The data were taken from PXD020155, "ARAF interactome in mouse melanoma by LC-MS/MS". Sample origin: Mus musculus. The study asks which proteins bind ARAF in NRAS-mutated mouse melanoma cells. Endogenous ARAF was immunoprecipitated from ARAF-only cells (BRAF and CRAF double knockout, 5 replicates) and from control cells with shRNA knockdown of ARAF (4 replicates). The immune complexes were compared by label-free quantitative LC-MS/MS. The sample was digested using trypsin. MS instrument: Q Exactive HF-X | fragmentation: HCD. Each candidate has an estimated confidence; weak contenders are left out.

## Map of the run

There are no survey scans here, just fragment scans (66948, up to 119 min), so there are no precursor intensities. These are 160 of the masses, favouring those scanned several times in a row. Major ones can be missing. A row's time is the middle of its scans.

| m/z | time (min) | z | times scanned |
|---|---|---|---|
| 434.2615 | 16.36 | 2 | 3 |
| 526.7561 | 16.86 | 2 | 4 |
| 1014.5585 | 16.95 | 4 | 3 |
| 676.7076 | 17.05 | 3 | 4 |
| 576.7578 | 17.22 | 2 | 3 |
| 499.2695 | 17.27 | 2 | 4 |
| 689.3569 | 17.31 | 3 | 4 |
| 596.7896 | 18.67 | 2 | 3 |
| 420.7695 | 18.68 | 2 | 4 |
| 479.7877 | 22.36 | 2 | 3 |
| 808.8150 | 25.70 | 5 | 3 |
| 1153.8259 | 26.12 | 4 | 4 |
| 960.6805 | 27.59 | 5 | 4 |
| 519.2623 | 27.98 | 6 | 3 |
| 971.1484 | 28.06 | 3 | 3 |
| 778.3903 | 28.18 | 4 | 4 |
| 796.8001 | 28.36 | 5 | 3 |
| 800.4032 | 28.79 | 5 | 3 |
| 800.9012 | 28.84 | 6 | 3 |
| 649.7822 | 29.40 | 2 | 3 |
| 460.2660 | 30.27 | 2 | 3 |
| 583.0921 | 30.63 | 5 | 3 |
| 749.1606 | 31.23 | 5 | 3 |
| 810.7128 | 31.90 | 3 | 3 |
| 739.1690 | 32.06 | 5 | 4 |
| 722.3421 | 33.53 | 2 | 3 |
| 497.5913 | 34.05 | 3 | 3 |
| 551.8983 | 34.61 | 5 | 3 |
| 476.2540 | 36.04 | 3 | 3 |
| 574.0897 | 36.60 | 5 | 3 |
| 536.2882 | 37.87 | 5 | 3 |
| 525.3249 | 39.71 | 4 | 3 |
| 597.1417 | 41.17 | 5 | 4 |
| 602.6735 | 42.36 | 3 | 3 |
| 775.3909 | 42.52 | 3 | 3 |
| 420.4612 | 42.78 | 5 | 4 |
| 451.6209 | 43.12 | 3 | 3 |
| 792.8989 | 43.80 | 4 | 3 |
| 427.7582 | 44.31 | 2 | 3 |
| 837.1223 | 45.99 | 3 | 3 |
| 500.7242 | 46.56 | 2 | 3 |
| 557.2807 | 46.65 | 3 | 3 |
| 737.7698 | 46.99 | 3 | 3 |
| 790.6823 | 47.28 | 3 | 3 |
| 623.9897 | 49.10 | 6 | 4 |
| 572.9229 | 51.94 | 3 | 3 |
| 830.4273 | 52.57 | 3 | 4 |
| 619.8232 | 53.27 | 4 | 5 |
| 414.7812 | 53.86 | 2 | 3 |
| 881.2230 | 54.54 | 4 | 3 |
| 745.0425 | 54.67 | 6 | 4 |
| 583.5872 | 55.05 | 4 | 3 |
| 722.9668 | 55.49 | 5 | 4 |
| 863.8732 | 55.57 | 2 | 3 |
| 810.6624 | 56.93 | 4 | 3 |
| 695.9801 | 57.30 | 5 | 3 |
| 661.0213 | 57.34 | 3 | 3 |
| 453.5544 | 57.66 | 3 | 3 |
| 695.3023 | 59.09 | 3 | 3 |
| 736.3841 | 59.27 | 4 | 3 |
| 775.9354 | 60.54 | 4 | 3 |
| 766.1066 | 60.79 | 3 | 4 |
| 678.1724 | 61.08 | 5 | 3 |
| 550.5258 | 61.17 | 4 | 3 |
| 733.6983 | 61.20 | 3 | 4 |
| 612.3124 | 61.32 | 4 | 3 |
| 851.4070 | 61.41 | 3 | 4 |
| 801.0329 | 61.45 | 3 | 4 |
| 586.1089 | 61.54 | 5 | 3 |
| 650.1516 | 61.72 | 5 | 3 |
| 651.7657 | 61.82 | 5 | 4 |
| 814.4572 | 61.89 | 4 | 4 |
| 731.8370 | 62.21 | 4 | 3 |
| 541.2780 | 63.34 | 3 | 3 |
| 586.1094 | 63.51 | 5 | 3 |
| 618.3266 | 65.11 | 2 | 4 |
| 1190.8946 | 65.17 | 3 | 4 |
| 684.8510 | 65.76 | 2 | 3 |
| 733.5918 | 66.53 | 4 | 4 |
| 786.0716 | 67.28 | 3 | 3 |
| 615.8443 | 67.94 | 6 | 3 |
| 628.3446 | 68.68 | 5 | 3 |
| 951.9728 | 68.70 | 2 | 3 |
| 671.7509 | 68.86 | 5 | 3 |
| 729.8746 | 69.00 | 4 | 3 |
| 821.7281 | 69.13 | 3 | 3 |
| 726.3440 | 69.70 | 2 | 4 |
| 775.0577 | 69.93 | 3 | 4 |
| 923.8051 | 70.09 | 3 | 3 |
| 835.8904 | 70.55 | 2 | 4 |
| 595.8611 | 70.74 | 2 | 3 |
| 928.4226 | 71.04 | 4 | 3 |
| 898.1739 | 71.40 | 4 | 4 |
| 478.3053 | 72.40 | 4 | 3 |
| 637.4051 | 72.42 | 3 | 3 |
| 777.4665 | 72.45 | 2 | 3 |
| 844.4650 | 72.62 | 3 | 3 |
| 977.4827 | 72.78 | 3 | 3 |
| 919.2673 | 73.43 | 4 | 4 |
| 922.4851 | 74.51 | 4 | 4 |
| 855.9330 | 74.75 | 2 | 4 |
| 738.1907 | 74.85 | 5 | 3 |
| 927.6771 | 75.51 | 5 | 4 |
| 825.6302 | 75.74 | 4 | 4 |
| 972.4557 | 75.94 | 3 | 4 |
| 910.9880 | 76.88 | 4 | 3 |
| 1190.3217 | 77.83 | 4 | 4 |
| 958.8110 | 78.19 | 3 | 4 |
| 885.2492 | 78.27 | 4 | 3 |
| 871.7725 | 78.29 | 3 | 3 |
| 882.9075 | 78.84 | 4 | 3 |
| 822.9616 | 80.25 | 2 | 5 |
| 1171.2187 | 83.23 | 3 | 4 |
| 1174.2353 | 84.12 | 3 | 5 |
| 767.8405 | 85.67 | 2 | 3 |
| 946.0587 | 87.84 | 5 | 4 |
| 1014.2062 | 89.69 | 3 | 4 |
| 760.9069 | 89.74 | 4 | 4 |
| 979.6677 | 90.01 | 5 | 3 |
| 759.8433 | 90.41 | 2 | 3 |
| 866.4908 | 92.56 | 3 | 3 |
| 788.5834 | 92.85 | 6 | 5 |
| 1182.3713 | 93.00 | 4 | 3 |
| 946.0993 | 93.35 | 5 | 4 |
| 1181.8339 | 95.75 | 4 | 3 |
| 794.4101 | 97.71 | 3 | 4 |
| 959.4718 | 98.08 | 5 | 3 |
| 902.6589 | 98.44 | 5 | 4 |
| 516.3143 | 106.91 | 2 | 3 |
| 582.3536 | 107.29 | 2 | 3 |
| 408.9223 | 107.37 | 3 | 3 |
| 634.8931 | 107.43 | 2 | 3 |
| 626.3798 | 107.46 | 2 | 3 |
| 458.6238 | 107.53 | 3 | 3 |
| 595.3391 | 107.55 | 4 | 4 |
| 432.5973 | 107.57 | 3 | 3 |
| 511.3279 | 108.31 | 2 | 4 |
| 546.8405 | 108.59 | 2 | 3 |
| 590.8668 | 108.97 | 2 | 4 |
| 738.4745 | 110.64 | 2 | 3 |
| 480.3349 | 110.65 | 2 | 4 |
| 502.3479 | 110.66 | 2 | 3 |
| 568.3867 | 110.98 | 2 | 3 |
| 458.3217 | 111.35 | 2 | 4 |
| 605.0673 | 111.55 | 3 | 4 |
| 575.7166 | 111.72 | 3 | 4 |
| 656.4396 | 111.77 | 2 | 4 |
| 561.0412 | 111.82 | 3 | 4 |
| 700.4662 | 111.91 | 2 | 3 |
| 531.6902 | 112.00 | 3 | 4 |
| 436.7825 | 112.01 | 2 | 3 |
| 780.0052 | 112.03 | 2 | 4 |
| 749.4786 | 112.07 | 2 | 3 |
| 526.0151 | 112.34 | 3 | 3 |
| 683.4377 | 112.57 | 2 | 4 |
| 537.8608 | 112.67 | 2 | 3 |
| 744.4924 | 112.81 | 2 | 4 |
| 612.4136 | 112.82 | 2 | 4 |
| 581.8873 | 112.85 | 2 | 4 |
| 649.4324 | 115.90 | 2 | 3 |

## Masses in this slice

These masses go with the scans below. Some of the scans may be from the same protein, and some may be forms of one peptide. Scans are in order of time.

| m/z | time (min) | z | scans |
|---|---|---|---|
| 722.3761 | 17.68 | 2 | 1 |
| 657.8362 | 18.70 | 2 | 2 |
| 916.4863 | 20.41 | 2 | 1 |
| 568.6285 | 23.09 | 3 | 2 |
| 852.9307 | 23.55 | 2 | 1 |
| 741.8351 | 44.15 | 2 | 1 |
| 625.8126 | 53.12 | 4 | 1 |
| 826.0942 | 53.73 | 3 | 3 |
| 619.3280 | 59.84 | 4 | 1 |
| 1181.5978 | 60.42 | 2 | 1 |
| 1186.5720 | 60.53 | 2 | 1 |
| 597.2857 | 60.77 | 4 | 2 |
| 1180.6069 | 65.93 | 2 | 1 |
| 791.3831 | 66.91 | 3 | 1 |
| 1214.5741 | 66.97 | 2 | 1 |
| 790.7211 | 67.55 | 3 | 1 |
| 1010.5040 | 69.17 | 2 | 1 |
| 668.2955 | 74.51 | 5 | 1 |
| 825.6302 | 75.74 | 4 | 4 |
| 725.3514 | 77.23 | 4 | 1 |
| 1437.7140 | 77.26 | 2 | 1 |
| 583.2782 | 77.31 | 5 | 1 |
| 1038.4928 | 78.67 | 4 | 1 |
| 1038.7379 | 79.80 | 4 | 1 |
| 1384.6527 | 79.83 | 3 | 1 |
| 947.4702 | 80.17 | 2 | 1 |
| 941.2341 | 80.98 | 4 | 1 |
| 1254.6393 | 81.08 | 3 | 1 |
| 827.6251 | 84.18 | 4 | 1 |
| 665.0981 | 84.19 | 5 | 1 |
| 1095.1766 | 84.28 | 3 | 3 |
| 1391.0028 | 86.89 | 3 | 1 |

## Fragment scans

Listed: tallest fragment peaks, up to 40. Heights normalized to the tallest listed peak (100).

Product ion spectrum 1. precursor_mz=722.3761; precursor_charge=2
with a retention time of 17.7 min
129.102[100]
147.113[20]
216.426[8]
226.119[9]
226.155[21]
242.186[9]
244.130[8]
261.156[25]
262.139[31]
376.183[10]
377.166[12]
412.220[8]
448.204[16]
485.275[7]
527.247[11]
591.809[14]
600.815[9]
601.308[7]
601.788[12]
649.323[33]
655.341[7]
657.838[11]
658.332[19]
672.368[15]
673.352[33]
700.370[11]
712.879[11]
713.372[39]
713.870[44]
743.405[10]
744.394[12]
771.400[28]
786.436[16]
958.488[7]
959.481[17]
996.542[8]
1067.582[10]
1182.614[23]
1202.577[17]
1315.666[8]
Suggested sequence: KLNESQAPKADN(+0.98)K - firm
From: Immunoglobulin G-binding protein A (spa, P38507, Staphylococcus aureus), a common contaminant
Assignments: y(1) (147.113), y(2) (262.139), y(3) (377.166), y(4) (448.204), y(6) (673.352), y(7) (744.394), y(9) (959.481), y(11) (1202.577), y(11)++ (601.788), y(12) (1315.666), y(12)++ (658.332), b(2) (242.186), b(4) (485.275), b(6) (700.370), b(7) (771.400), b(9) (996.542), b(10) (1067.582), b(11) (1182.614), b(11)++ (591.809), b(12)++ (649.323), y(1)-H2O (129.102), y(2)-H2O (244.130), y(6)-H2O (655.341), a(6) (672.368), a(7) (743.405), p-H2O++ (713.372), p-NH3++ (713.870), PK internal (226.155), PKAD internal (412.220), PKADN(+0.98) internal (527.247)

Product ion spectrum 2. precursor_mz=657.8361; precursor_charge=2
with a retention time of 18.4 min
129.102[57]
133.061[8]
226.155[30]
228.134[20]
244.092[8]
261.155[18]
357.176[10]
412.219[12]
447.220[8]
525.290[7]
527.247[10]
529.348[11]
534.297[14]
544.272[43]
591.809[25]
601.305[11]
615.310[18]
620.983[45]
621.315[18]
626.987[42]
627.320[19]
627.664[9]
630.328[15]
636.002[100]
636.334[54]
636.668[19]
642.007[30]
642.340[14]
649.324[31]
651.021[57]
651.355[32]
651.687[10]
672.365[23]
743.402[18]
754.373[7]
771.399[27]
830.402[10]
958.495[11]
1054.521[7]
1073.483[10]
Suggested sequence: LNESQAPKADNK - good or LNESQAKPADNK - speculative
From: Immunoglobulin G-binding protein A (spa, P38507, Staphylococcus aureus), a common contaminant
Assignments for the first candidate: y(2) (261.155), y(4) (447.220), y(6) (672.365), y(7) (743.402), y(9) (958.495), y(10)++ (544.272), b(2) (228.134), b(3) (357.176), b(10) (1054.521), y(1)-H2O (129.102), p-NH3++ (649.324), PKAD internal (412.219)

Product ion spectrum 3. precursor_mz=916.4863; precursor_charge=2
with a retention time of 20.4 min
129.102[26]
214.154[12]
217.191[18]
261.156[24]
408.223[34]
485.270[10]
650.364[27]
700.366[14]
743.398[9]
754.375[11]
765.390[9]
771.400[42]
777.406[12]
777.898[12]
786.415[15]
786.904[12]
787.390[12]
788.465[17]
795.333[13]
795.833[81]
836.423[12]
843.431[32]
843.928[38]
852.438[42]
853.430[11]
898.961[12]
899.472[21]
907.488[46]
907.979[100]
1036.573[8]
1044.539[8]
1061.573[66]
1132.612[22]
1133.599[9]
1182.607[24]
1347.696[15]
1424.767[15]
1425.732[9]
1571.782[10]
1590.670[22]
Relative to scan 1, the neutral mass is about 388.22 Da heavier. The peaks in common include that scan's b(4), b(6), b(7) and b(11). Shifted by that mass, divided by the ion's charge: that scan's b(12)++ to 843.431 (b(15)++ here), y(2) to 650.364 (y(5) here), y(3) to 765.390 (y(6) here), y(4) to 836.423 (y(7) here), y(6) to 1061.573 (y(9) here).
Suggested sequence: KLNESQAPKADNKFNK - fair
From: Immunoglobulin G-binding protein A (spa, P38507, Staphylococcus aureus), a common contaminant, if the peptide is right
Assignments: y(2) (261.156), y(3) (408.223), y(5) (650.364), y(6) (765.390), y(7) (836.423), y(9) (1061.573), y(10) (1132.612), y(12) (1347.696), y(15)++ (852.438), b(4) (485.270), b(6) (700.366), b(7) (771.400), b(11) (1182.607), b(13) (1424.767), b(14)++ (786.415), b(15)++ (843.431), y(1)-H2O (129.102), y(9)-NH3 (1044.539), y(14)-H2O++ (786.904), y(14)-NH3++ (787.390), y(15)-NH3++ (843.928), b(7)-NH3 (754.375), b(14)-H2O++ (777.406), b(14)-NH3++ (777.898), p-H2O++ (907.488), p-NH3++ (907.979)

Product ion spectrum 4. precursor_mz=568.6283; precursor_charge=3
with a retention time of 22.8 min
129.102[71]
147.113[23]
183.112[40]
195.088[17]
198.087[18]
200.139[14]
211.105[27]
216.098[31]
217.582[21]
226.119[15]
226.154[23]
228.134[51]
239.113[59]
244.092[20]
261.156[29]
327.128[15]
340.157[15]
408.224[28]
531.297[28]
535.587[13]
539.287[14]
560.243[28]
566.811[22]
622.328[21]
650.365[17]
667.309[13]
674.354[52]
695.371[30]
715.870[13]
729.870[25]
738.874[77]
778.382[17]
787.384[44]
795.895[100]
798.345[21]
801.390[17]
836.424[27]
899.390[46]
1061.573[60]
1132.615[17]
Compared with scan 2, this peptide measures about 389.21 Da heavier. The peaks in common include that scan's b(2) and y(2). Moved by the same mass, divided by the ion's charge: scan 2's y(4) to 836.424 (y(7) here), y(6) to 1061.573 (y(9) here), y(7) to 1132.615 (y(10) here), y(10)++ to 738.874 (y(13)++ here).
Suggested sequence: LNESQAPKADNKFNK - firm
From: Immunoglobulin G-binding protein A (spa, P38507, Staphylococcus aureus), a common contaminant
Assignments: y(1) (147.113), y(2) (261.156), y(3) (408.224), y(5) (650.365), y(7) (836.424), y(9) (1061.573), y(9)++ (531.297), y(10) (1132.615), y(10)++ (566.811), y(12)++ (674.354), y(13)++ (738.874), y(14)++ (795.895), b(2) (228.134), y(1)-H2O (129.102), y(11)-NH3++ (622.328), y(13)-H2O++ (729.870), y(14)-NH3++ (787.384), b(2)-NH3 (211.105), a(2) (200.139), SQ-H2O internal (198.087), SQ internal (216.098), PK internal (226.154), NE internal (244.092)

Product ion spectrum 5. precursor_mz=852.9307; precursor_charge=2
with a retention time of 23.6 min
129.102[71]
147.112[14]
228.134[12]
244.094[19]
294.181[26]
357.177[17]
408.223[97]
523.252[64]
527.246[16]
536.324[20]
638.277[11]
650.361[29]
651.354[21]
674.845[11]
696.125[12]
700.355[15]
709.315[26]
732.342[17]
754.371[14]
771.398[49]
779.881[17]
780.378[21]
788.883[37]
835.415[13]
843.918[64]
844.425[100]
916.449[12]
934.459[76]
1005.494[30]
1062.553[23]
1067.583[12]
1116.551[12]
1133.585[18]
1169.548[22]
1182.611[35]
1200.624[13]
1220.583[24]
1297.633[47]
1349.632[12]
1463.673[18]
Suggested sequence: LNESQAKPADN(+0.98)KFNK - tentative or LNESQAPKADN(+0.98)KFNK - speculative
Assignments for the first candidate: y(1) (147.112), y(3) (408.223), y(4) (536.324), y(8) (934.459), y(9) (1062.553), y(10) (1133.585), y(12)++ (674.845), b(2) (228.134), b(3) (357.177), b(7) (771.398), b(11) (1169.548), b(12) (1297.633), b(14)++ (779.881), y(1)-H2O (129.102), y(8)-H2O (916.449), y(10)-NH3 (1116.551), b(7)-NH3 (754.371), p-H2O++ (843.918), p-NH3++ (844.425), NE internal (244.094), PADN(+0.98)K internal (527.246), b(14)++ isotope (780.378)

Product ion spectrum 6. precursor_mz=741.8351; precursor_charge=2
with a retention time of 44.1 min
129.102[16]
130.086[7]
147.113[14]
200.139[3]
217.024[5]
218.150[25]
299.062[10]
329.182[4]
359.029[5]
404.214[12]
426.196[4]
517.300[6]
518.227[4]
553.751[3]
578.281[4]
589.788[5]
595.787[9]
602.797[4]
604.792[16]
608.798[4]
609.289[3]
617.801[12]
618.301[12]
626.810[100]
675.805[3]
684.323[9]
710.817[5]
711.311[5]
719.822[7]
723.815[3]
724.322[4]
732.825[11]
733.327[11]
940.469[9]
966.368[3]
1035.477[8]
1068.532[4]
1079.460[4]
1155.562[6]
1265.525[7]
Suggested sequence: DDPSQSANLLAEAK, carrying an aluminium ion in place of three protons (+23.958 Da) at an undetermined site - good
From: Immunoglobulin G-binding protein A (spa, P38507, Staphylococcus aureus), a common contaminant
Assignments: y(1) (147.113), y(2) (218.150), y(9) (940.469), y(10) (1068.532), y(11) (1155.562), y(11)++ (578.281), y(12)++ (626.810), y(13)++ (684.323), b(12) (1265.525), y(1)-H2O (129.102), y(1)-NH3 (130.086), y(2)-H2O (200.139), y(12)-H2O++ (617.801), y(12)-NH3++ (618.301), y(13)-NH3++ (675.805), p-NH3++ (733.327)

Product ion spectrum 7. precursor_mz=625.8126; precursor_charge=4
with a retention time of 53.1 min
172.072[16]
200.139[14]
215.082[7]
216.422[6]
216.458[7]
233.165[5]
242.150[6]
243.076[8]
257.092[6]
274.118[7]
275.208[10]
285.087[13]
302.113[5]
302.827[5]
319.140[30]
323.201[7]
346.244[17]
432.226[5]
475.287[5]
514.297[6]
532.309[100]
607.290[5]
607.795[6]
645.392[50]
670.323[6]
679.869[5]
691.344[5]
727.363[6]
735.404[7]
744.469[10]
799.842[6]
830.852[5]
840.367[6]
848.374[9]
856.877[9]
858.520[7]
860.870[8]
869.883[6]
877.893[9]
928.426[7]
Suggested sequence: NGFIQSLKDDPSQSTNVLGEAKK, carrying an aluminium ion in place of three protons (+23.958 Da) at an undetermined site - good
From: Immunoglobulin G-binding protein A (spa, P38507, Staphylococcus aureus), a common contaminant
Assignments: y(2) (275.208), y(3) (346.244), y(4) (475.287), y(5) (532.309), y(6) (645.392), y(6)++ (323.201), y(7) (744.469), y(13)++ (679.869), b(2) (172.072), b(3) (319.140), b(4) (432.226), b(17)++ (928.426), y(5)-H2O (514.297), b(3)-NH3 (302.113), b(16)-H2O++ (869.883), AK internal (200.139), IQ internal (242.150)

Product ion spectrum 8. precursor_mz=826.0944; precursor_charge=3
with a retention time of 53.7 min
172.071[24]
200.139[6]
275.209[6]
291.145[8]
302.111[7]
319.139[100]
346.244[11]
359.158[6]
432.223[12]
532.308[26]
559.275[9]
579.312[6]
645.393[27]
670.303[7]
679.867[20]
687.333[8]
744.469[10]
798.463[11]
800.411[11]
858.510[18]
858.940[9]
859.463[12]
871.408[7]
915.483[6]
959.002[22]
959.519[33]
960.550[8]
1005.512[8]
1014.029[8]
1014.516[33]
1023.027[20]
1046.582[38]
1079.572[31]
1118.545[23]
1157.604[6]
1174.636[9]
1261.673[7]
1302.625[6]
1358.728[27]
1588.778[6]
Against scan 7, the neutral mass is about 23.96 Da lighter. Shared peaks include scan 7's b(2), b(3), b(4), y(2), y(3), y(5), y(6) and y(13)++.
Suggested sequence: NGFIQSLKDDPSQSTNVLGEAKK - firm
From: Immunoglobulin G-binding protein A (spa, P38507, Staphylococcus aureus), a common contaminant
Assignments: y(2) (275.209), y(3) (346.244), y(5) (532.308), y(6) (645.393), y(8) (858.510), y(10) (1046.582), y(11) (1174.636), y(12) (1261.673), y(13) (1358.728), y(13)++ (679.867), y(15) (1588.778), y(16)++ (858.940), y(17)++ (915.483), y(18)++ (959.002), y(19)++ (1023.027), y(20)++ (1079.572), b(2) (172.071), b(3) (319.139), b(4) (432.223), b(10) (1118.545), b(12) (1302.625), y(11)-NH3 (1157.604), y(11)-NH3++ (579.312), y(19)-H2O++ (1014.029), y(19)-NH3++ (1014.516), b(3)-NH3 (302.111), a(3) (291.145), AK internal (200.139), KDD internal (359.158)

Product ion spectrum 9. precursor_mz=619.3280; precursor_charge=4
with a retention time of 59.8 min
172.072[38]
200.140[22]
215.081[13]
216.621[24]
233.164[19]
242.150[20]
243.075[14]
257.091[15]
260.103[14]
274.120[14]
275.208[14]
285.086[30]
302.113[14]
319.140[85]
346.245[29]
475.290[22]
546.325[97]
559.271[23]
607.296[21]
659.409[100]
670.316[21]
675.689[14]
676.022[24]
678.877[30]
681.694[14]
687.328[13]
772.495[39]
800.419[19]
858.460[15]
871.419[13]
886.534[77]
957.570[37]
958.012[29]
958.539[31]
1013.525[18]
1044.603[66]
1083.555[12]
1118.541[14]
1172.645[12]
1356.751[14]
Suggested sequence: NGFIQSLKDDPSQSANLLAEAKK - firm
From: Immunoglobulin G-binding protein A (spa, P38507, Staphylococcus aureus), a common contaminant
Assignments: y(2) (275.208), y(3) (346.245), y(4) (475.290), y(5) (546.325), y(6) (659.409), y(7) (772.495), y(8) (886.534), y(9) (957.570), y(10) (1044.603), y(13) (1356.751), y(13)++ (678.877), y(18)++ (958.012), y(19)+++ (681.694), b(2) (172.072), b(3) (319.140), b(10) (1118.541), y(19)-NH3++ (1013.525), b(3)-NH3 (302.113), AK internal (200.140), IQ internal (242.150)

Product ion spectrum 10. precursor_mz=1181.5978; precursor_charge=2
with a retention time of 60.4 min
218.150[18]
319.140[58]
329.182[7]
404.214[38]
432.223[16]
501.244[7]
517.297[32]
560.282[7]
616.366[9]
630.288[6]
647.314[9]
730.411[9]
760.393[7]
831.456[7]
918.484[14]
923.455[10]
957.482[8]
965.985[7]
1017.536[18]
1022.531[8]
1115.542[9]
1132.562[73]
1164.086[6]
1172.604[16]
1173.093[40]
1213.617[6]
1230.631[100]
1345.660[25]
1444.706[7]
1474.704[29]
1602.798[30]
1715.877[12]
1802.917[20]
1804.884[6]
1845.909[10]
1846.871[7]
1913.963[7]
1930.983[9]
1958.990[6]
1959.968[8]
Suggested sequence: none found

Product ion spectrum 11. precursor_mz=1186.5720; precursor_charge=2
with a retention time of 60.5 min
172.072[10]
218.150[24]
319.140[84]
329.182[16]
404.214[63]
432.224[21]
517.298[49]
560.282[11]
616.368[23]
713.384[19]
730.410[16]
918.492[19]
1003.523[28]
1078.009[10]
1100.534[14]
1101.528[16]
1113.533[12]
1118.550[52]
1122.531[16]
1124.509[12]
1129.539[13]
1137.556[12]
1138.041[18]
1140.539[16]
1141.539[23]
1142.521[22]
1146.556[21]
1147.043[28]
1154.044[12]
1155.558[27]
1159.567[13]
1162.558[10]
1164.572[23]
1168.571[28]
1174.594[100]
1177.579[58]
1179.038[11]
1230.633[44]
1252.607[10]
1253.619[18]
Compared with scan 7, this peptide measures about 128.09 Da lighter. Shared peaks include scan 7's b(2), b(3) and b(4). Moved by the same mass: scan 7's y(3) to 218.150 (y(2) here), y(5) to 404.214 (y(4) here), y(6) to 517.298 (y(5) here), y(7) to 616.368 (y(6) here).
Suggested sequence: NGFIQSLKDDPSQSTNVLGEAK with an aluminium ion in place of three protons (+23.958 Da); the site is not settled - good
From: Immunoglobulin G-binding protein A (spa, P38507, Staphylococcus aureus), a common contaminant
Assignments: y(2) (218.150), y(4) (404.214), y(5) (517.298), y(6) (616.368), y(7) (730.410), y(9) (918.492), y(12) (1230.633), y(21)++ (1129.539), b(2) (172.072), b(3) (319.140), b(4) (432.224), b(5) (560.282), b(9) (1003.523), y(3)-H2O (329.182), y(7)-NH3 (713.384)

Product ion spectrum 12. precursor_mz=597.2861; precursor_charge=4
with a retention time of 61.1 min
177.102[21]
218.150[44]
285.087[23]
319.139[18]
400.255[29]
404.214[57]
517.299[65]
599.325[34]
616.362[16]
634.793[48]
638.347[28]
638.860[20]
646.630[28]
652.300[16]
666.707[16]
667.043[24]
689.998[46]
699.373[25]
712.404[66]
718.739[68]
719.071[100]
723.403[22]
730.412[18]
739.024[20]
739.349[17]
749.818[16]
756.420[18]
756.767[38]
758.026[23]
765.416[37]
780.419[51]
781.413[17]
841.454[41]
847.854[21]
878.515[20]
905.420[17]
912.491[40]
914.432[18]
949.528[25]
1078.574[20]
Suggested sequence: NGFIQSLKDDPSQSTNVLGEAK, carrying a calcium ion in place of two protons (+37.947 Da) at an undetermined site - tentative
From: Immunoglobulin G-binding protein A (spa, P38507, Staphylococcus aureus), a common contaminant, if the peptide is right
Assignments: y(2) (218.150), y(4) (404.214), y(5) (517.299), y(6) (616.362), y(7) (730.412), y(14)++ (749.818), y(18)+++ (652.300), y(19)+++ (689.998), y(20)+++ (739.024), y(21)+++ (758.026), b(3) (319.139), y(7)-H2O (712.404), y(17)-NH3++ (905.420)

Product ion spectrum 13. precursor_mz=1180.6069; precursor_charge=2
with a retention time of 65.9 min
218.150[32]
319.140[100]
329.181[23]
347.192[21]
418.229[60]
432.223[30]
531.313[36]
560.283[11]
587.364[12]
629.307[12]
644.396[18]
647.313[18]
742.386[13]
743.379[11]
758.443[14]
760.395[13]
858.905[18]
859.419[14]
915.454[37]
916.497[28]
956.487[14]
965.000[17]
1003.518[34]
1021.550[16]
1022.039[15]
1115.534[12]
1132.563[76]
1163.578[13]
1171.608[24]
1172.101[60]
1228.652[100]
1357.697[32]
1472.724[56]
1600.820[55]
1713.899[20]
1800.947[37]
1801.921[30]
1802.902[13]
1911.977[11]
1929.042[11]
Suggested sequence: no peptide assigned

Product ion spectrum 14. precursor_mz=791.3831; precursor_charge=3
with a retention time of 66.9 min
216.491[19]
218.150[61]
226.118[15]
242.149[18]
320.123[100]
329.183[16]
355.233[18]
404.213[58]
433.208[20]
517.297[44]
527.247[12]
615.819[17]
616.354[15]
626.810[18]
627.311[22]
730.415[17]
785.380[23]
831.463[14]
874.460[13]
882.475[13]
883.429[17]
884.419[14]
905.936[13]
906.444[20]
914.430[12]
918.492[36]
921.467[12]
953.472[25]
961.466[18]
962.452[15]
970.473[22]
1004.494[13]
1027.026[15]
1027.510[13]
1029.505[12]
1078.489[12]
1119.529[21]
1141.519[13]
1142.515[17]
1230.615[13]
Suggested sequence: NGFIQSLKDDPSQSTNVLGEAK with an aluminium ion in place of three protons (+23.958 Da) (unlocalised) - tentative
From: Immunoglobulin G-binding protein A (spa, P38507, Staphylococcus aureus), a common contaminant, if the peptide is right
Assignments: y(2) (218.150), y(4) (404.213), y(5) (517.297), y(7) (730.415), y(8) (831.463), y(9) (918.492), y(12) (1230.615), y(12)++ (615.819), y(19)++ (1027.510), b(10) (1142.515), y(3)-H2O (329.183), y(10)-NH3 (1029.505), y(18)-NH3++ (962.452), p-H2O+++ (785.380), IQ internal (242.149)

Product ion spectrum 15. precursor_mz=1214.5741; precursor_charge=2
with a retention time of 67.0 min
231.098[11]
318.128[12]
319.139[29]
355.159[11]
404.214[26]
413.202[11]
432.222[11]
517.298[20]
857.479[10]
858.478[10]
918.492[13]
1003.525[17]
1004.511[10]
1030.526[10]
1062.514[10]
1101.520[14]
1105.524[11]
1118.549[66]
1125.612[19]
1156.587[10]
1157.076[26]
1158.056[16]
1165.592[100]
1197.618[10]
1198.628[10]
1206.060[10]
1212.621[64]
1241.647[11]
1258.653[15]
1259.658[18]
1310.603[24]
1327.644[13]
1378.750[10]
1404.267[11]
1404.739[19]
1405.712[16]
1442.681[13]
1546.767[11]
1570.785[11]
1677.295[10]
Against scan 8, the neutral mass is about 48.13 Da lighter. Recurring here: that scan's b(3), b(4) and b(10). Shifted by that mass: scan 8's y(13) to 1310.603 (y(12) here).
Suggested sequence: NGFIQSLKDDPS(+79.97)QSTNVLGEAK - fair
From: Immunoglobulin G-binding protein A (spa, P38507, Staphylococcus aureus), a common contaminant, if the peptide is right
Assignments: y(4) (404.214), y(5) (517.298), y(9) (918.492), y(12) (1310.603), b(3) (319.139), b(4) (432.222), b(9) (1003.525), b(10) (1118.549), y(12)-H3PO4 (1212.621), y(13)-H3PO4 (1327.644), y(14)-H3PO4 (1442.681), y(15)-H3PO4 (1570.785), b(10)-NH3 (1101.520), p-H3PO4++ (1165.592), p-NH3++ (1206.060)

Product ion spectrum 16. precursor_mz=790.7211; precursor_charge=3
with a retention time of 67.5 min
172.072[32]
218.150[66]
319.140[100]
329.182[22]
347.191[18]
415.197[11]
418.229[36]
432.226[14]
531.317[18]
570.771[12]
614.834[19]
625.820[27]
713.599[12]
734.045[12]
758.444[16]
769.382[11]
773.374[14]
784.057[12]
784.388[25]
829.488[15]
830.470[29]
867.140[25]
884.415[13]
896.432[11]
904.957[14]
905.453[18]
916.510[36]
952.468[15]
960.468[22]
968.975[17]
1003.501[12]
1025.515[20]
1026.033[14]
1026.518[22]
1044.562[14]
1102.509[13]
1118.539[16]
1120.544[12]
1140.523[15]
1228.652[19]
Suggested sequence: NGFIQSLKDDPSQSANLLAEAK with an aluminium ion in place of three protons (+23.958 Da); the site is not settled - good
From: Immunoglobulin G-binding protein A (spa, P38507, Staphylococcus aureus), a common contaminant
Assignments: y(2) (218.150), y(3) (347.191), y(4) (418.229), y(5) (531.317), y(7) (758.444), y(8) (829.488), y(9) (916.510), y(10) (1044.562), y(12) (1228.652), y(12)++ (614.834), y(19)++ (1026.518), b(2) (172.072), b(3) (319.140), b(4) (432.226), b(9) (1003.501), y(3)-H2O (329.182), b(4)-NH3 (415.197)

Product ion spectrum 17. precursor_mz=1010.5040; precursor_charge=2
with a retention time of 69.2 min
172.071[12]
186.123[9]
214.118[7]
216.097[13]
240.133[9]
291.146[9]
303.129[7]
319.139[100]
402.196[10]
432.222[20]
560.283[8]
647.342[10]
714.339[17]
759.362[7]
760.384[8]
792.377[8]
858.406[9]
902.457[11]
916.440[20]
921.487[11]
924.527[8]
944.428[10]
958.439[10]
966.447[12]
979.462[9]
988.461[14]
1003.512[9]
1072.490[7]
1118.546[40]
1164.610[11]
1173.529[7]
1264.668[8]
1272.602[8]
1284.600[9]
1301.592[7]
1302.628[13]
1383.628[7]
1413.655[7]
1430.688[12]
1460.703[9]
Relative to scan 8, the neutral mass is about 456.27 Da lighter. The peaks in common include scan 8's b(2), b(3), b(4), b(10) and b(12). Moved by the same mass: that scan's y(13) to 902.457 (y(9) here).
Suggested sequence: NGFIQSLKDDPSQSTNVLG - firm
From: Immunoglobulin G-binding protein A (spa, P38507, Staphylococcus aureus), a common contaminant
Assignments: y(9) (902.457), y(14) (1460.703), b(2) (172.071), b(3) (319.139), b(4) (432.222), b(5) (560.283), b(9) (1003.512), b(10) (1118.546), b(12) (1302.628), b(13) (1430.688), b(14)++ (759.362), b(17)++ (916.440), b(13)-NH3 (1413.655), a(3) (291.146), NV-CO internal (186.123), NV internal (214.118), QS internal (216.097), SQS internal (303.129), STNV internal (402.196)

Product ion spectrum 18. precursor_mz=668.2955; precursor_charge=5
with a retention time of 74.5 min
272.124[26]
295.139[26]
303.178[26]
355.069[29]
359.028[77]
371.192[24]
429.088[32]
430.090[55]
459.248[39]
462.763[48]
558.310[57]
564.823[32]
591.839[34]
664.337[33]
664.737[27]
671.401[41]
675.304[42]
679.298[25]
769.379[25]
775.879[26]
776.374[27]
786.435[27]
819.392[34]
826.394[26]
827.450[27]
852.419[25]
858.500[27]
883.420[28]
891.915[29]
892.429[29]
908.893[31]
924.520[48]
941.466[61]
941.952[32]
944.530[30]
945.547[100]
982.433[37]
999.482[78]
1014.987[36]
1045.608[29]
Suggested sequence: ADNNFNKEQQNAFYEILNM(+15.99)PNLNEEQR with a calcium ion in place of two protons (+37.947 Da); the site is not settled - tentative
From: Immunoglobulin G-binding protein A (spa, P38507, Staphylococcus aureus), a common contaminant, if the peptide is right
Assignments: y(2) (303.178), y(5) (675.304), y(8) (999.482), y(14)++ (908.893), y(15)++ (982.433)

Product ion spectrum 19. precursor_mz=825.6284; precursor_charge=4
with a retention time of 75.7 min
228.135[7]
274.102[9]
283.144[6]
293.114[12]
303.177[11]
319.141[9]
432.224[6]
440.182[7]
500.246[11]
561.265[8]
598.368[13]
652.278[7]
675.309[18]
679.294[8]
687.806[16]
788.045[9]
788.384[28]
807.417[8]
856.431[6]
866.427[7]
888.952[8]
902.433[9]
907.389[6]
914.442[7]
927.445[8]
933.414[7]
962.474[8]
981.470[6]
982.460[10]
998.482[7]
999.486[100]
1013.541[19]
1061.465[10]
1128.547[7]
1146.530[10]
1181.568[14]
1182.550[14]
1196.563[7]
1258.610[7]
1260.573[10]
Suggested sequence: ADNNFNKEQQNAFYEILNM(+15.99)PNLNEEQR - firm
From: Immunoglobulin G-binding protein A (spa, P38507, Staphylococcus aureus), a common contaminant
Assignments: y(2) (303.177), y(3) (432.224), y(4) (561.265), y(5) (675.309), y(6) (788.384), y(7) (902.433), y(8) (999.486), y(8)++ (500.246), y(9) (1146.530), y(10) (1260.573), y(23)+++ (962.474), b(8) (933.414), b(9) (1061.465), b(11)++ (652.278), b(12)++ (687.806), b(15)++ (907.389), y(8)-H2O (981.470), y(8)-NH3 (982.460), y(10)-CH4SO (1196.563), b(12)-NH3++ (679.294), LN internal (228.135), YE internal (293.114), FYE internal (440.182)

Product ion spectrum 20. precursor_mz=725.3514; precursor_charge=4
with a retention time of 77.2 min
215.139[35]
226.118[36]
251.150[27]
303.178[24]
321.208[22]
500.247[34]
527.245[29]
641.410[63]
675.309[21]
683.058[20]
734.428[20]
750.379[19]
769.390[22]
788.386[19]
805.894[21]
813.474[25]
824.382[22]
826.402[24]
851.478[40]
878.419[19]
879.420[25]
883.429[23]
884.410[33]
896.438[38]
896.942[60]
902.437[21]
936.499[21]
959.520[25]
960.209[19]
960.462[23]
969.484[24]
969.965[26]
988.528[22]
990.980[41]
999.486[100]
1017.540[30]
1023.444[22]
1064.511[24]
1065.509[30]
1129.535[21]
Suggested sequence: FNKEQQNAFYEILHLPNLNEEQR with an aluminium ion in place of three protons (+23.958 Da); the site is not settled - tentative
From: Immunoglobulin G-binding protein A (spa, P38507, Staphylococcus aureus), a common contaminant, if the peptide is right
Assignments: y(2) (303.178), y(5) (675.309), y(6) (788.386), y(7) (902.437), y(8) (999.486), y(8)++ (500.247), y(14)++ (896.438), y(15)++ (969.965), b(8) (960.462), y(7)-H2O (884.410), y(13)-H2O++ (805.894), y(14)++ isotope (896.942)

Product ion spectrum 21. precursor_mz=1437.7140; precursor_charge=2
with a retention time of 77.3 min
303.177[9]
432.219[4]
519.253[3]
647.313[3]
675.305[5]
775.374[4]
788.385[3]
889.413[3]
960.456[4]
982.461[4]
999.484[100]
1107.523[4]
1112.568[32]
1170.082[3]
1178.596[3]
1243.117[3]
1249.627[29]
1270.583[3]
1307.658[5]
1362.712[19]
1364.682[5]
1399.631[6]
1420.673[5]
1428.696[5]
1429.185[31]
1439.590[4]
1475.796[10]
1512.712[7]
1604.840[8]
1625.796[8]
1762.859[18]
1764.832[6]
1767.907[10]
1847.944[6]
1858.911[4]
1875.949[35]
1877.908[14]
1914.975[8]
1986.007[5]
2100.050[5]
Suggested sequence: FNKEQQNAFYEILHLPNLNEEQR - firm
From: Immunoglobulin G-binding protein A (spa, P38507, Staphylococcus aureus), a common contaminant
Assignments: y(2) (303.177), y(3) (432.219), y(5) (675.305), y(6) (788.385), y(8) (999.484), y(9) (1112.568), y(10) (1249.627), y(11) (1362.712), y(12) (1475.796), y(13) (1604.840), y(14) (1767.907), y(15) (1914.975), y(16) (1986.007), y(17) (2100.050), y(19)++ (1178.596), y(20)++ (1243.117), b(4) (519.253), b(5) (647.313), b(6) (775.374), b(7) (889.413), b(8) (960.456), b(9) (1107.523), b(10) (1270.583), b(11) (1399.631), b(12) (1512.712), b(13) (1625.796), b(14) (1762.859), b(15) (1875.949), y(8)-NH3 (982.461), y(19)-NH3++ (1170.082), b(15)-NH3 (1858.911), a(15) (1847.944), p-H2O++ (1428.696), p-NH3++ (1429.185)

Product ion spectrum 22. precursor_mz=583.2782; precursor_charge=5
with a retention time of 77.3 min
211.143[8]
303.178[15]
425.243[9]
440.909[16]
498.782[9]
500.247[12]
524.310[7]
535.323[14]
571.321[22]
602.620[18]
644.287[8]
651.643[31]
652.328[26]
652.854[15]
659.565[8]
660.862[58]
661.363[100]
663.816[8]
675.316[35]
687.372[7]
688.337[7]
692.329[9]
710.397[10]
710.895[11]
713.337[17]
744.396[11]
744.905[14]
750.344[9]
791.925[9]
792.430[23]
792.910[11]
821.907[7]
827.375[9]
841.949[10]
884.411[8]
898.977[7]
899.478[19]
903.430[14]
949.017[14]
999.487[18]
Suggested sequence: FNKEQQNAFYEILHLPNLNEEQR + a calcium ion in place of two protons (+37.947 Da) (site open) - tentative
From: Immunoglobulin G-binding protein A (spa, P38507, Staphylococcus aureus), a common contaminant, if the peptide is right
Assignments: y(2) (303.178), y(5) (675.316), y(8) (999.487), y(8)++ (500.247), y(13)++ (821.907), y(14)++ (903.430), y(14)+++ (602.620), y(15)+++ (651.643), y(17)+++ (713.337), y(21)+++ (884.411)

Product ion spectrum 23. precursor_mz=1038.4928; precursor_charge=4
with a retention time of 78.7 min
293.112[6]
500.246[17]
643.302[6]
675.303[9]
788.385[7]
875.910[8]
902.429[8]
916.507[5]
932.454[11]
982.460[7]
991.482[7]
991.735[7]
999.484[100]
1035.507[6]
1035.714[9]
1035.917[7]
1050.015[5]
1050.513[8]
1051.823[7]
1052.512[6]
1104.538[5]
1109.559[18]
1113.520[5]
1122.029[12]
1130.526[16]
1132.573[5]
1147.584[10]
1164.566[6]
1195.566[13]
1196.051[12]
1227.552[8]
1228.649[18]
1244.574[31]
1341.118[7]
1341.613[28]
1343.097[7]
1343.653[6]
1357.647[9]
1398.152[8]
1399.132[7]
Against scan 19, this peptide measures about 851.46 Da heavier. Recurring here: scan 19's y(5), y(6), y(7), y(8) and y(8)++.
Suggested sequence: LNESQAPKADNNFNKEQQNAFYEILNMPNLNEEQR - good
From: Immunoglobulin G-binding protein A (spa, P38507, Staphylococcus aureus), a common contaminant
Assignments: y(5) (675.303), y(6) (788.385), y(7) (902.429), y(8) (999.484), y(8)++ (500.246), y(9) (1130.526), y(10) (1244.574), y(11) (1357.647), b(6) (643.302), b(23)++ (1341.118), y(8)-NH3 (982.460), y(10)-NH3 (1227.552), YE internal (293.112)

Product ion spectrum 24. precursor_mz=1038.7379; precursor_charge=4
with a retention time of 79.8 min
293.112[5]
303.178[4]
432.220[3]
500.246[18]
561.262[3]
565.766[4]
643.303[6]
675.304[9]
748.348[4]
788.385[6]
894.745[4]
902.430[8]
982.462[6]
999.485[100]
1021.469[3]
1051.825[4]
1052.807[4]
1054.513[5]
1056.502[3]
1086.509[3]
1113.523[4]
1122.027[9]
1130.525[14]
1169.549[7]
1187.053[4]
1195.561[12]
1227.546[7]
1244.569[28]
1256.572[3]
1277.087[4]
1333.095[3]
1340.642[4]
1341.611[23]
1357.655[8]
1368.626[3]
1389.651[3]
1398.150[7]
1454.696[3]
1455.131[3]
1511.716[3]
Compared with scan 23, the neutral mass is about 0.98 Da heavier. Recurring here: scan 23's y(5), y(6), y(7), y(8), y(8)++, y(9), y(10) and y(11). Shifted by that mass, divided by the ion's charge: that scan's b(23)++ to 1341.611.
Suggested sequence: LNESQAPKADN(+0.98)NFNKEQQNAFYEILNMPNLNEEQR - fair or LNESQAPKADNNFN(+0.98)KEQQNAFYEILNMPNLNEEQR - speculative or LNESQAPKADNN(+0.98)FNKEQQNAFYEILNMPNLNEEQR - speculative or LNESQAPKADNNFNKEQQN(+0.98)AFYEILNMPNLNEEQR - speculative
From: Immunoglobulin G-binding protein A (spa, P38507, Staphylococcus aureus), a common contaminant
Assignments for the first candidate: y(2) (303.178), y(3) (432.220), y(4) (561.262), y(5) (675.304), y(6) (788.385), y(7) (902.430), y(8) (999.485), y(8)++ (500.246), y(9) (1130.525), y(9)++ (565.766), y(10) (1244.569), y(11) (1357.655), b(6) (643.303), b(10) (1054.513), b(11) (1169.549), b(19)++ (1086.509), b(20)++ (1122.027), b(20)+++ (748.348), b(21)++ (1195.561), b(22)++ (1277.087), b(23)++ (1341.611), b(23)+++ (894.745), b(24)++ (1398.150), b(25)++ (1454.696), b(26)++ (1511.716), b(27)+++ (1051.825), y(8)-NH3 (982.462), y(10)-NH3 (1227.546), y(11)-NH3 (1340.642), b(21)-NH3++ (1187.053), b(23)-NH3++ (1333.095), b(24)-NH3++ (1389.651), YE internal (293.112)

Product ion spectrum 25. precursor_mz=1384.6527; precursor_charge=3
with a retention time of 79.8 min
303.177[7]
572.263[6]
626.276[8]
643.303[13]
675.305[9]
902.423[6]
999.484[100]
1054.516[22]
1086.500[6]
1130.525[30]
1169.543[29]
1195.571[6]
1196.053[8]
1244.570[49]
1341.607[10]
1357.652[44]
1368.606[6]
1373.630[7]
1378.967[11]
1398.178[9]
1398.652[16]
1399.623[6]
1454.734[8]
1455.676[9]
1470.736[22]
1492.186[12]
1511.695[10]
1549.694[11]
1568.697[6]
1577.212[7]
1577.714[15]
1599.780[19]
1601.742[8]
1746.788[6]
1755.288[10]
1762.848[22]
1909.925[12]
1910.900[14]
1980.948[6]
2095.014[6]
Compared with scan 23, the neutral mass is about 0.99 Da heavier. The peaks in common include that scan's b(6), y(5), y(7), y(8), y(9), y(10) and y(11). Shifted by that mass, divided by the ion's charge: that scan's b(23)++ to 1341.607.
Suggested sequence: LNESQAPKADN(+0.98)NFNKEQQNAFYEILNMPNLNEEQR - good
From: Immunoglobulin G-binding protein A (spa, P38507, Staphylococcus aureus), a common contaminant
Assignments: y(2) (303.177), y(5) (675.305), y(7) (902.423), y(8) (999.484), y(9) (1130.525), y(10) (1244.570), y(11) (1357.652), y(12) (1470.736), y(13) (1599.780), y(14) (1762.848), y(15) (1909.925), y(16) (1980.948), y(17) (2095.014), y(24)++ (1492.186), b(5) (572.263), b(6) (643.303), b(10) (1054.516), b(11) (1169.543), b(19)++ (1086.500), b(23)++ (1341.607), b(26)++ (1511.695), y(29)-NH3++ (1746.788), b(6)-NH3 (626.276), p-NH3+++ (1378.967)

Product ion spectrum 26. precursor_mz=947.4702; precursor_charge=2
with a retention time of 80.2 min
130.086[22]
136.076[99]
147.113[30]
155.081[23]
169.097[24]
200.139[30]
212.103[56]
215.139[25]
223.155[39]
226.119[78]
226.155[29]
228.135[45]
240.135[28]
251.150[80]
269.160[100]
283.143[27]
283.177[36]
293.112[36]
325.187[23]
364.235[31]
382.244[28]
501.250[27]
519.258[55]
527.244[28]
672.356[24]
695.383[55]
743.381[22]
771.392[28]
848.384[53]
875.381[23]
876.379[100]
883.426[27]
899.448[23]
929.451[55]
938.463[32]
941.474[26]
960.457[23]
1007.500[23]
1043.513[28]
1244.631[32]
Suggested sequence: FNKEQQNAFYEILHL - fair
From: Immunoglobulin G-binding protein A (spa, P38507, Staphylococcus aureus), a common contaminant, if the peptide is right
Assignments: y(2) (269.160), y(3) (382.244), b(4) (519.258), b(8) (960.457), y(2)-H2O (251.150), y(3)-H2O (364.235), b(4)-H2O (501.250), p-H2O++ (938.463), immonium Y (136.076)

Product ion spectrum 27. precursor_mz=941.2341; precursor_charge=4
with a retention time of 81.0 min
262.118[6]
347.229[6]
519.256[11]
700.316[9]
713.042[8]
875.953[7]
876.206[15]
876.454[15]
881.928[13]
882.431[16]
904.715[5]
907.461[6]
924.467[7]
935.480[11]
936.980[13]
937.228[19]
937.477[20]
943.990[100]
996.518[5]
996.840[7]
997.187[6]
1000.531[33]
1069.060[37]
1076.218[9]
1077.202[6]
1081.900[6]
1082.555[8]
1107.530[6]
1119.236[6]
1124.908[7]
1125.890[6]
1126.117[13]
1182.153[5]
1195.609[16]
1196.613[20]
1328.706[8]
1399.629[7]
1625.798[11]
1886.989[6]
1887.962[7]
Relative to scan 21, this peptide measures about 887.49 Da heavier. Shared peaks include scan 21's b(4), b(9), b(11) and b(13). Shifted by that mass: scan 21's y(8) to 1886.989 (y(16) here).
Suggested sequence: FNKEQQNAFYEILHLPNLNEEQRNGFIQSLK - good
From: Immunoglobulin G-binding protein A (spa, P38507, Staphylococcus aureus), a common contaminant
Assignments: y(3) (347.229), y(16) (1886.989), y(16)++ (943.990), y(17)++ (1000.531), y(18)++ (1069.060), y(18)+++ (713.042), y(20)++ (1182.153), y(25)+++ (996.518), y(27)+++ (1081.900), y(28)+++ (1124.908), y(29)++++ (875.953), b(2) (262.118), b(4) (519.256), b(9) (1107.530), b(11) (1399.629), b(11)++ (700.316), b(13) (1625.798), b(14)++ (881.928), y(16)-NH3++ (935.480), p-NH3++++ (936.980), y(29)++++ isotope (876.206), y(29)++++ 2nd isotope (876.454), b(14)++ isotope (882.431), p-NH3++++ isotope (937.228), p-NH3++++ 2nd isotope (937.477)

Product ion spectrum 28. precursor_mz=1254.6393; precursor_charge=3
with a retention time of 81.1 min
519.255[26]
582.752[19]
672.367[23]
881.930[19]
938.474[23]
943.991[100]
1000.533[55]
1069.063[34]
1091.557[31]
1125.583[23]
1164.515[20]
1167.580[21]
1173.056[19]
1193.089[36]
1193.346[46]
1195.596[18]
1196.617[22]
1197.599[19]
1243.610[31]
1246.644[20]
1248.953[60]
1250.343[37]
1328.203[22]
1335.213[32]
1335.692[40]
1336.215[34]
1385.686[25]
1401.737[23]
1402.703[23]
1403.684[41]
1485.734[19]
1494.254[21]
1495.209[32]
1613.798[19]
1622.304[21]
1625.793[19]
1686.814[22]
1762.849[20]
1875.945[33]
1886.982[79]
The same neutral mass as scan 27, at another charge and at about the same time. Shared peaks include that scan's b(4), b(13), b(14)++, y(16), y(16)++, y(17)++ and y(18)++.
Suggested sequence: FNKEQQNAFYEILHLPNLNEEQRNGFIQSLK - good
From: Immunoglobulin G-binding protein A (spa, P38507, Staphylococcus aureus), a common contaminant
Assignments: y(16) (1886.982), y(16)++ (943.991), y(17)++ (1000.533), y(18)++ (1069.063), y(22)++ (1328.203), y(23)++ (1401.737), y(25)++ (1494.254), b(4) (519.255), b(13) (1625.793), b(14) (1762.849), b(14)++ (881.930), b(15) (1875.945), b(15)++ (938.474), b(24)++ (1485.734), y(27)-NH3++ (1613.798), b(18)-H2O++ (1091.557), p-NH3+++ (1248.953)

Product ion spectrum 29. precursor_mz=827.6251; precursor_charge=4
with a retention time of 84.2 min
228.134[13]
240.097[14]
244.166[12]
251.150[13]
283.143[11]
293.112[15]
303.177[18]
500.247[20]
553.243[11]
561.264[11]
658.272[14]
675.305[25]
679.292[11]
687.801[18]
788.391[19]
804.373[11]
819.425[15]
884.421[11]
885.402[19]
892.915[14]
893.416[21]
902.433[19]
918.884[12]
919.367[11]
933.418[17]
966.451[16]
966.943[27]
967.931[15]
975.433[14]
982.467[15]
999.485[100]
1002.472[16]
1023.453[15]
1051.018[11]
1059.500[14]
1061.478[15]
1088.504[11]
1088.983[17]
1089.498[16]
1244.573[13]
Against scan 19, the neutral mass is about 7.99 Da heavier. Recurring here: scan 19's b(12)++, y(2), y(4), y(5), y(6), y(7), y(8) and y(8)++.
Suggested sequence: ADNNFNKEQQNAFYEILNMPNLNEEQR, carrying an aluminium ion in place of three protons (+23.958 Da) at an undetermined site - good
From: Immunoglobulin G-binding protein A (spa, P38507, Staphylococcus aureus), a common contaminant
Assignments: y(2) (303.177), y(4) (561.264), y(5) (675.305), y(6) (788.391), y(7) (902.433), y(8) (999.485), y(8)++ (500.247), y(10) (1244.573), b(7) (804.373), b(8) (933.418), b(9) (1061.478), b(12)++ (687.801), b(15)++ (919.367), y(5)-NH3 (658.272), y(7)-H2O (884.421), y(7)-NH3 (885.402), y(8)-NH3 (982.467), b(12)-NH3++ (679.292), b(17)-H2O++ (1023.453), LN internal (228.134)

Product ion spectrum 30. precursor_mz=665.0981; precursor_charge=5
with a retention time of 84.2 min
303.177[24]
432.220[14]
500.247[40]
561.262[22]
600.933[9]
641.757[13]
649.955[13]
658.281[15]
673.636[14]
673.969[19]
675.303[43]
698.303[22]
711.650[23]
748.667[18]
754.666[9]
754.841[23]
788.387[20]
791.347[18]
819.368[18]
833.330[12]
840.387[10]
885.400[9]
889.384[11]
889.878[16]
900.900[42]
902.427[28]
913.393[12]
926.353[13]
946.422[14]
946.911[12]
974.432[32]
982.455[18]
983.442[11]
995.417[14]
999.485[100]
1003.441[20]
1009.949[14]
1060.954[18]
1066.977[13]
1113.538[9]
Suggested sequence: not identified

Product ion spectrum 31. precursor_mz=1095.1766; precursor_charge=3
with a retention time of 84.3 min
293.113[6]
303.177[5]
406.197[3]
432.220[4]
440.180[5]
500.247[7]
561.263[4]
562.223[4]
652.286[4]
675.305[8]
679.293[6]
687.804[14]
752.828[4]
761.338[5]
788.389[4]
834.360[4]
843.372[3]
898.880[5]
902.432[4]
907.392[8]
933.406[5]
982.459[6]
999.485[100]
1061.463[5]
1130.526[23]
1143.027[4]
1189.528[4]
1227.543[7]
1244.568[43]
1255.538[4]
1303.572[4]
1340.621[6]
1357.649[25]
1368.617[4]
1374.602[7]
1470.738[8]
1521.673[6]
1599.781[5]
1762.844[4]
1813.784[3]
Compared with scan 19, this peptide measures about 15.98 Da lighter. Shared peaks include scan 19's y(2), y(3), y(4), y(5), y(6), y(7), y(8) and y(8)++.
Suggested sequence: ADNNFNKEQQNAFYEILNMPNLNEEQR - firm
From: Immunoglobulin G-binding protein A (spa, P38507, Staphylococcus aureus), a common contaminant
Assignments: y(2) (303.177), y(3) (432.220), y(4) (561.263), y(5) (675.305), y(6) (788.389), y(7) (902.432), y(8) (999.485), y(8)++ (500.247), y(9) (1130.526), y(10) (1244.568), y(11) (1357.649), y(12) (1470.738), y(13) (1599.781), y(14) (1762.844), b(5) (562.223), b(8) (933.406), b(9) (1061.463), b(10) (1189.528), b(11) (1303.572), b(11)++ (652.286), b(12) (1374.602), b(12)++ (687.804), b(13) (1521.673), b(13)++ (761.338), b(15) (1813.784), b(15)++ (907.392), b(19)++ (1143.027), y(8)-NH3 (982.459), y(10)-NH3 (1227.543), y(11)-NH3 (1340.621), b(12)-NH3++ (679.293), b(13)-NH3++ (752.828), b(14)-NH3++ (834.360), b(15)-NH3++ (898.880), YE internal (293.113), YEI internal (406.197), FYE internal (440.180)

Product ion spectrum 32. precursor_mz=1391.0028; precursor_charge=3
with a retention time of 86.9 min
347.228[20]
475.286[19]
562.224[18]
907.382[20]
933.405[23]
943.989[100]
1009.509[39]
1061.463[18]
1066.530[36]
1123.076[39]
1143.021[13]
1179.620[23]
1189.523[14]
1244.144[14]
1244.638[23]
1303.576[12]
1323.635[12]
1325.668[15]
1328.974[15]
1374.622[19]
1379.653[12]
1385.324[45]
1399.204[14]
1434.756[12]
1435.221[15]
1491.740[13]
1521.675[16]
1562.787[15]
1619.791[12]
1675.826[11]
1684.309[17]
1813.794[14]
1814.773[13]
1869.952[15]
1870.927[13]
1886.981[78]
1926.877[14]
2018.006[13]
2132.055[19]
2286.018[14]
Compared with scan 31, this peptide measures about 887.48 Da heavier. Recurring here: scan 31's b(9), b(10), b(11), b(12), b(13), b(15), b(15)++ and b(19)++. Shifted by that mass, divided by the ion's charge: scan 31's y(5) to 1562.787 (y(13) here), y(8) to 1886.981 (y(16) here), y(8)++ to 943.989 (y(16)++ here), y(9) to 2018.006 (y(17) here), y(10) to 2132.055 (y(18) here).
Suggested sequence: ADNNFNKEQQNAFYEILNMPNLNEEQRNGFIQSLK - firm
From: Immunoglobulin G-binding protein A (spa, P38507, Staphylococcus aureus), a common contaminant
Assignments: y(3) (347.228), y(4) (475.286), y(13) (1562.787), y(16) (1886.981), y(16)++ (943.989), y(17) (2018.006), y(17)++ (1009.509), y(18) (2132.055), y(18)++ (1066.530), y(19)++ (1123.076), y(20)++ (1179.620), y(21)++ (1244.144), y(22)++ (1325.668), y(23)++ (1399.204), y(25)++ (1491.740), y(27)++ (1619.791), y(28)++ (1684.309), y(33)+++ (1328.974), b(5) (562.224), b(8) (933.405), b(9) (1061.463), b(10) (1189.523), b(11) (1303.576), b(12) (1374.622), b(13) (1521.675), b(15) (1813.794), b(15)++ (907.382), b(16) (1926.877), b(19)++ (1143.021), y(16)-NH3 (1869.952), y(28)-NH3++ (1675.826), p-NH3+++ (1385.324), y(21)++ isotope (1244.638)

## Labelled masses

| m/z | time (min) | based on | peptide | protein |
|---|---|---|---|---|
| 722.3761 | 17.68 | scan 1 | KLNESQAPKADN(+0.98)K | spa of Staphylococcus aureus, a contaminant |
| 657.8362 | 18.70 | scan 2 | LNESQAPKADNK | spa of Staphylococcus aureus, a contaminant |
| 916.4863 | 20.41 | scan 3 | KLNESQAPKADNKFNK (uncertain) | spa of Staphylococcus aureus, a contaminant, if the peptide is right |
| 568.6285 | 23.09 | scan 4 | LNESQAPKADNKFNK | spa of Staphylococcus aureus, a contaminant |
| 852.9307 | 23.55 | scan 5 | LNESQAKPADN(+0.98)KFNK (uncertain) | - |
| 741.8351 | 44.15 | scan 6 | DDPSQSANLLAEAK with an aluminium ion in place of three protons (+23.958 Da); the site is not settled | spa of Staphylococcus aureus, a contaminant |
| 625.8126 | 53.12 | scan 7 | NGFIQSLKDDPSQSTNVLGEAKK, carrying an aluminium ion in place of three protons (+23.958 Da) at an undetermined site | spa of Staphylococcus aureus, a contaminant |
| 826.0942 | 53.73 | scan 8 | NGFIQSLKDDPSQSTNVLGEAKK | spa of Staphylococcus aureus, a contaminant |
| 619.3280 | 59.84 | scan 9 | NGFIQSLKDDPSQSANLLAEAKK | spa of Staphylococcus aureus, a contaminant |
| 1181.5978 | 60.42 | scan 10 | unknown | - |
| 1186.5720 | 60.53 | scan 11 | NGFIQSLKDDPSQSTNVLGEAK plus an aluminium ion in place of three protons (+23.958 Da), site not determined | spa of Staphylococcus aureus, a contaminant |
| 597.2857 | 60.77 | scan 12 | NGFIQSLKDDPSQSTNVLGEAK and a calcium ion in place of two protons (+37.947 Da), position not fixed by the fragments (only a guess) | spa of Staphylococcus aureus, a contaminant, if the peptide is right |
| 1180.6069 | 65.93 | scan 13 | unknown | - |
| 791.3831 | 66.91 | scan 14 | NGFIQSLKDDPSQSTNVLGEAK and an aluminium ion in place of three protons (+23.958 Da), position not fixed by the fragments (only a guess) | spa of Staphylococcus aureus, a contaminant, if the peptide is right |
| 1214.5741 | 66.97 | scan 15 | NGFIQSLKDDPS(+79.97)QSTNVLGEAK (uncertain) | spa of Staphylococcus aureus, a contaminant, if the peptide is right |
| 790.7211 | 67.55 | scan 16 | NGFIQSLKDDPSQSANLLAEAK with an aluminium ion in place of three protons (+23.958 Da) (unlocalised) | spa of Staphylococcus aureus, a contaminant |
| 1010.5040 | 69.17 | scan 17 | NGFIQSLKDDPSQSTNVLG | spa of Staphylococcus aureus, a contaminant |
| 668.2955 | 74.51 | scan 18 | ADNNFNKEQQNAFYEILNM(+15.99)PNLNEEQR with a calcium ion in place of two protons (+37.947 Da) (unlocalised) (only a guess) | spa of Staphylococcus aureus, a contaminant, if the peptide is right |
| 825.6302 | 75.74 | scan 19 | ADNNFNKEQQNAFYEILNM(+15.99)PNLNEEQR | spa of Staphylococcus aureus, a contaminant |
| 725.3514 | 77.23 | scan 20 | FNKEQQNAFYEILHLPNLNEEQR plus an aluminium ion in place of three protons (+23.958 Da), site not determined (only a guess) | spa of Staphylococcus aureus, a contaminant, if the peptide is right |
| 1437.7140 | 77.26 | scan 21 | FNKEQQNAFYEILHLPNLNEEQR | spa of Staphylococcus aureus, a contaminant |
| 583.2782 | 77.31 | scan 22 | FNKEQQNAFYEILHLPNLNEEQR plus a calcium ion in place of two protons (+37.947 Da), site not determined (only a guess) | spa of Staphylococcus aureus, a contaminant, if the peptide is right |
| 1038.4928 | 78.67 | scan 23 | LNESQAPKADNNFNKEQQNAFYEILNMPNLNEEQR | spa of Staphylococcus aureus, a contaminant |
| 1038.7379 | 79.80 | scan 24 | LNESQAPKADN(+0.98)NFNKEQQNAFYEILNMPNLNEEQR (site uncertain) | spa of Staphylococcus aureus, a contaminant |
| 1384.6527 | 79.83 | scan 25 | LNESQAPKADN(+0.98)NFNKEQQNAFYEILNMPNLNEEQR | spa of Staphylococcus aureus, a contaminant |
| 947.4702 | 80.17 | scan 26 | FNKEQQNAFYEILHL (uncertain) | spa of Staphylococcus aureus, a contaminant, if the peptide is right |
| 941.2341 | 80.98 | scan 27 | FNKEQQNAFYEILHLPNLNEEQRNGFIQSLK | spa of Staphylococcus aureus, a contaminant |
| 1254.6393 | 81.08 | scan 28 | FNKEQQNAFYEILHLPNLNEEQRNGFIQSLK | spa of Staphylococcus aureus, a contaminant |
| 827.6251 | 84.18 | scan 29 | ADNNFNKEQQNAFYEILNMPNLNEEQR, carrying an aluminium ion in place of three protons (+23.958 Da) at an undetermined site | spa of Staphylococcus aureus, a contaminant |
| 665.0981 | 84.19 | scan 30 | unknown | - |
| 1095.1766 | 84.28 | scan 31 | ADNNFNKEQQNAFYEILNMPNLNEEQR | spa of Staphylococcus aureus, a contaminant |
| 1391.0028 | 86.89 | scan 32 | ADNNFNKEQQNAFYEILNMPNLNEEQRNGFIQSLK | spa of Staphylococcus aureus, a contaminant |

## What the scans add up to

- Scans 1, 2, 4, 6, 7, 8, 9, 11, 16, 17, 19, 21, 23, 24, 25, 27, 28, 29, 31 and 32: 14 peptides of Immunoglobulin G-binding protein A (spa, P38507, Staphylococcus aureus), a common contaminant. These scans cover residues 123-246 of its 508 residues. Scans 3, 12, 14, 15, 18, 20, 22 and 26 may belong here too.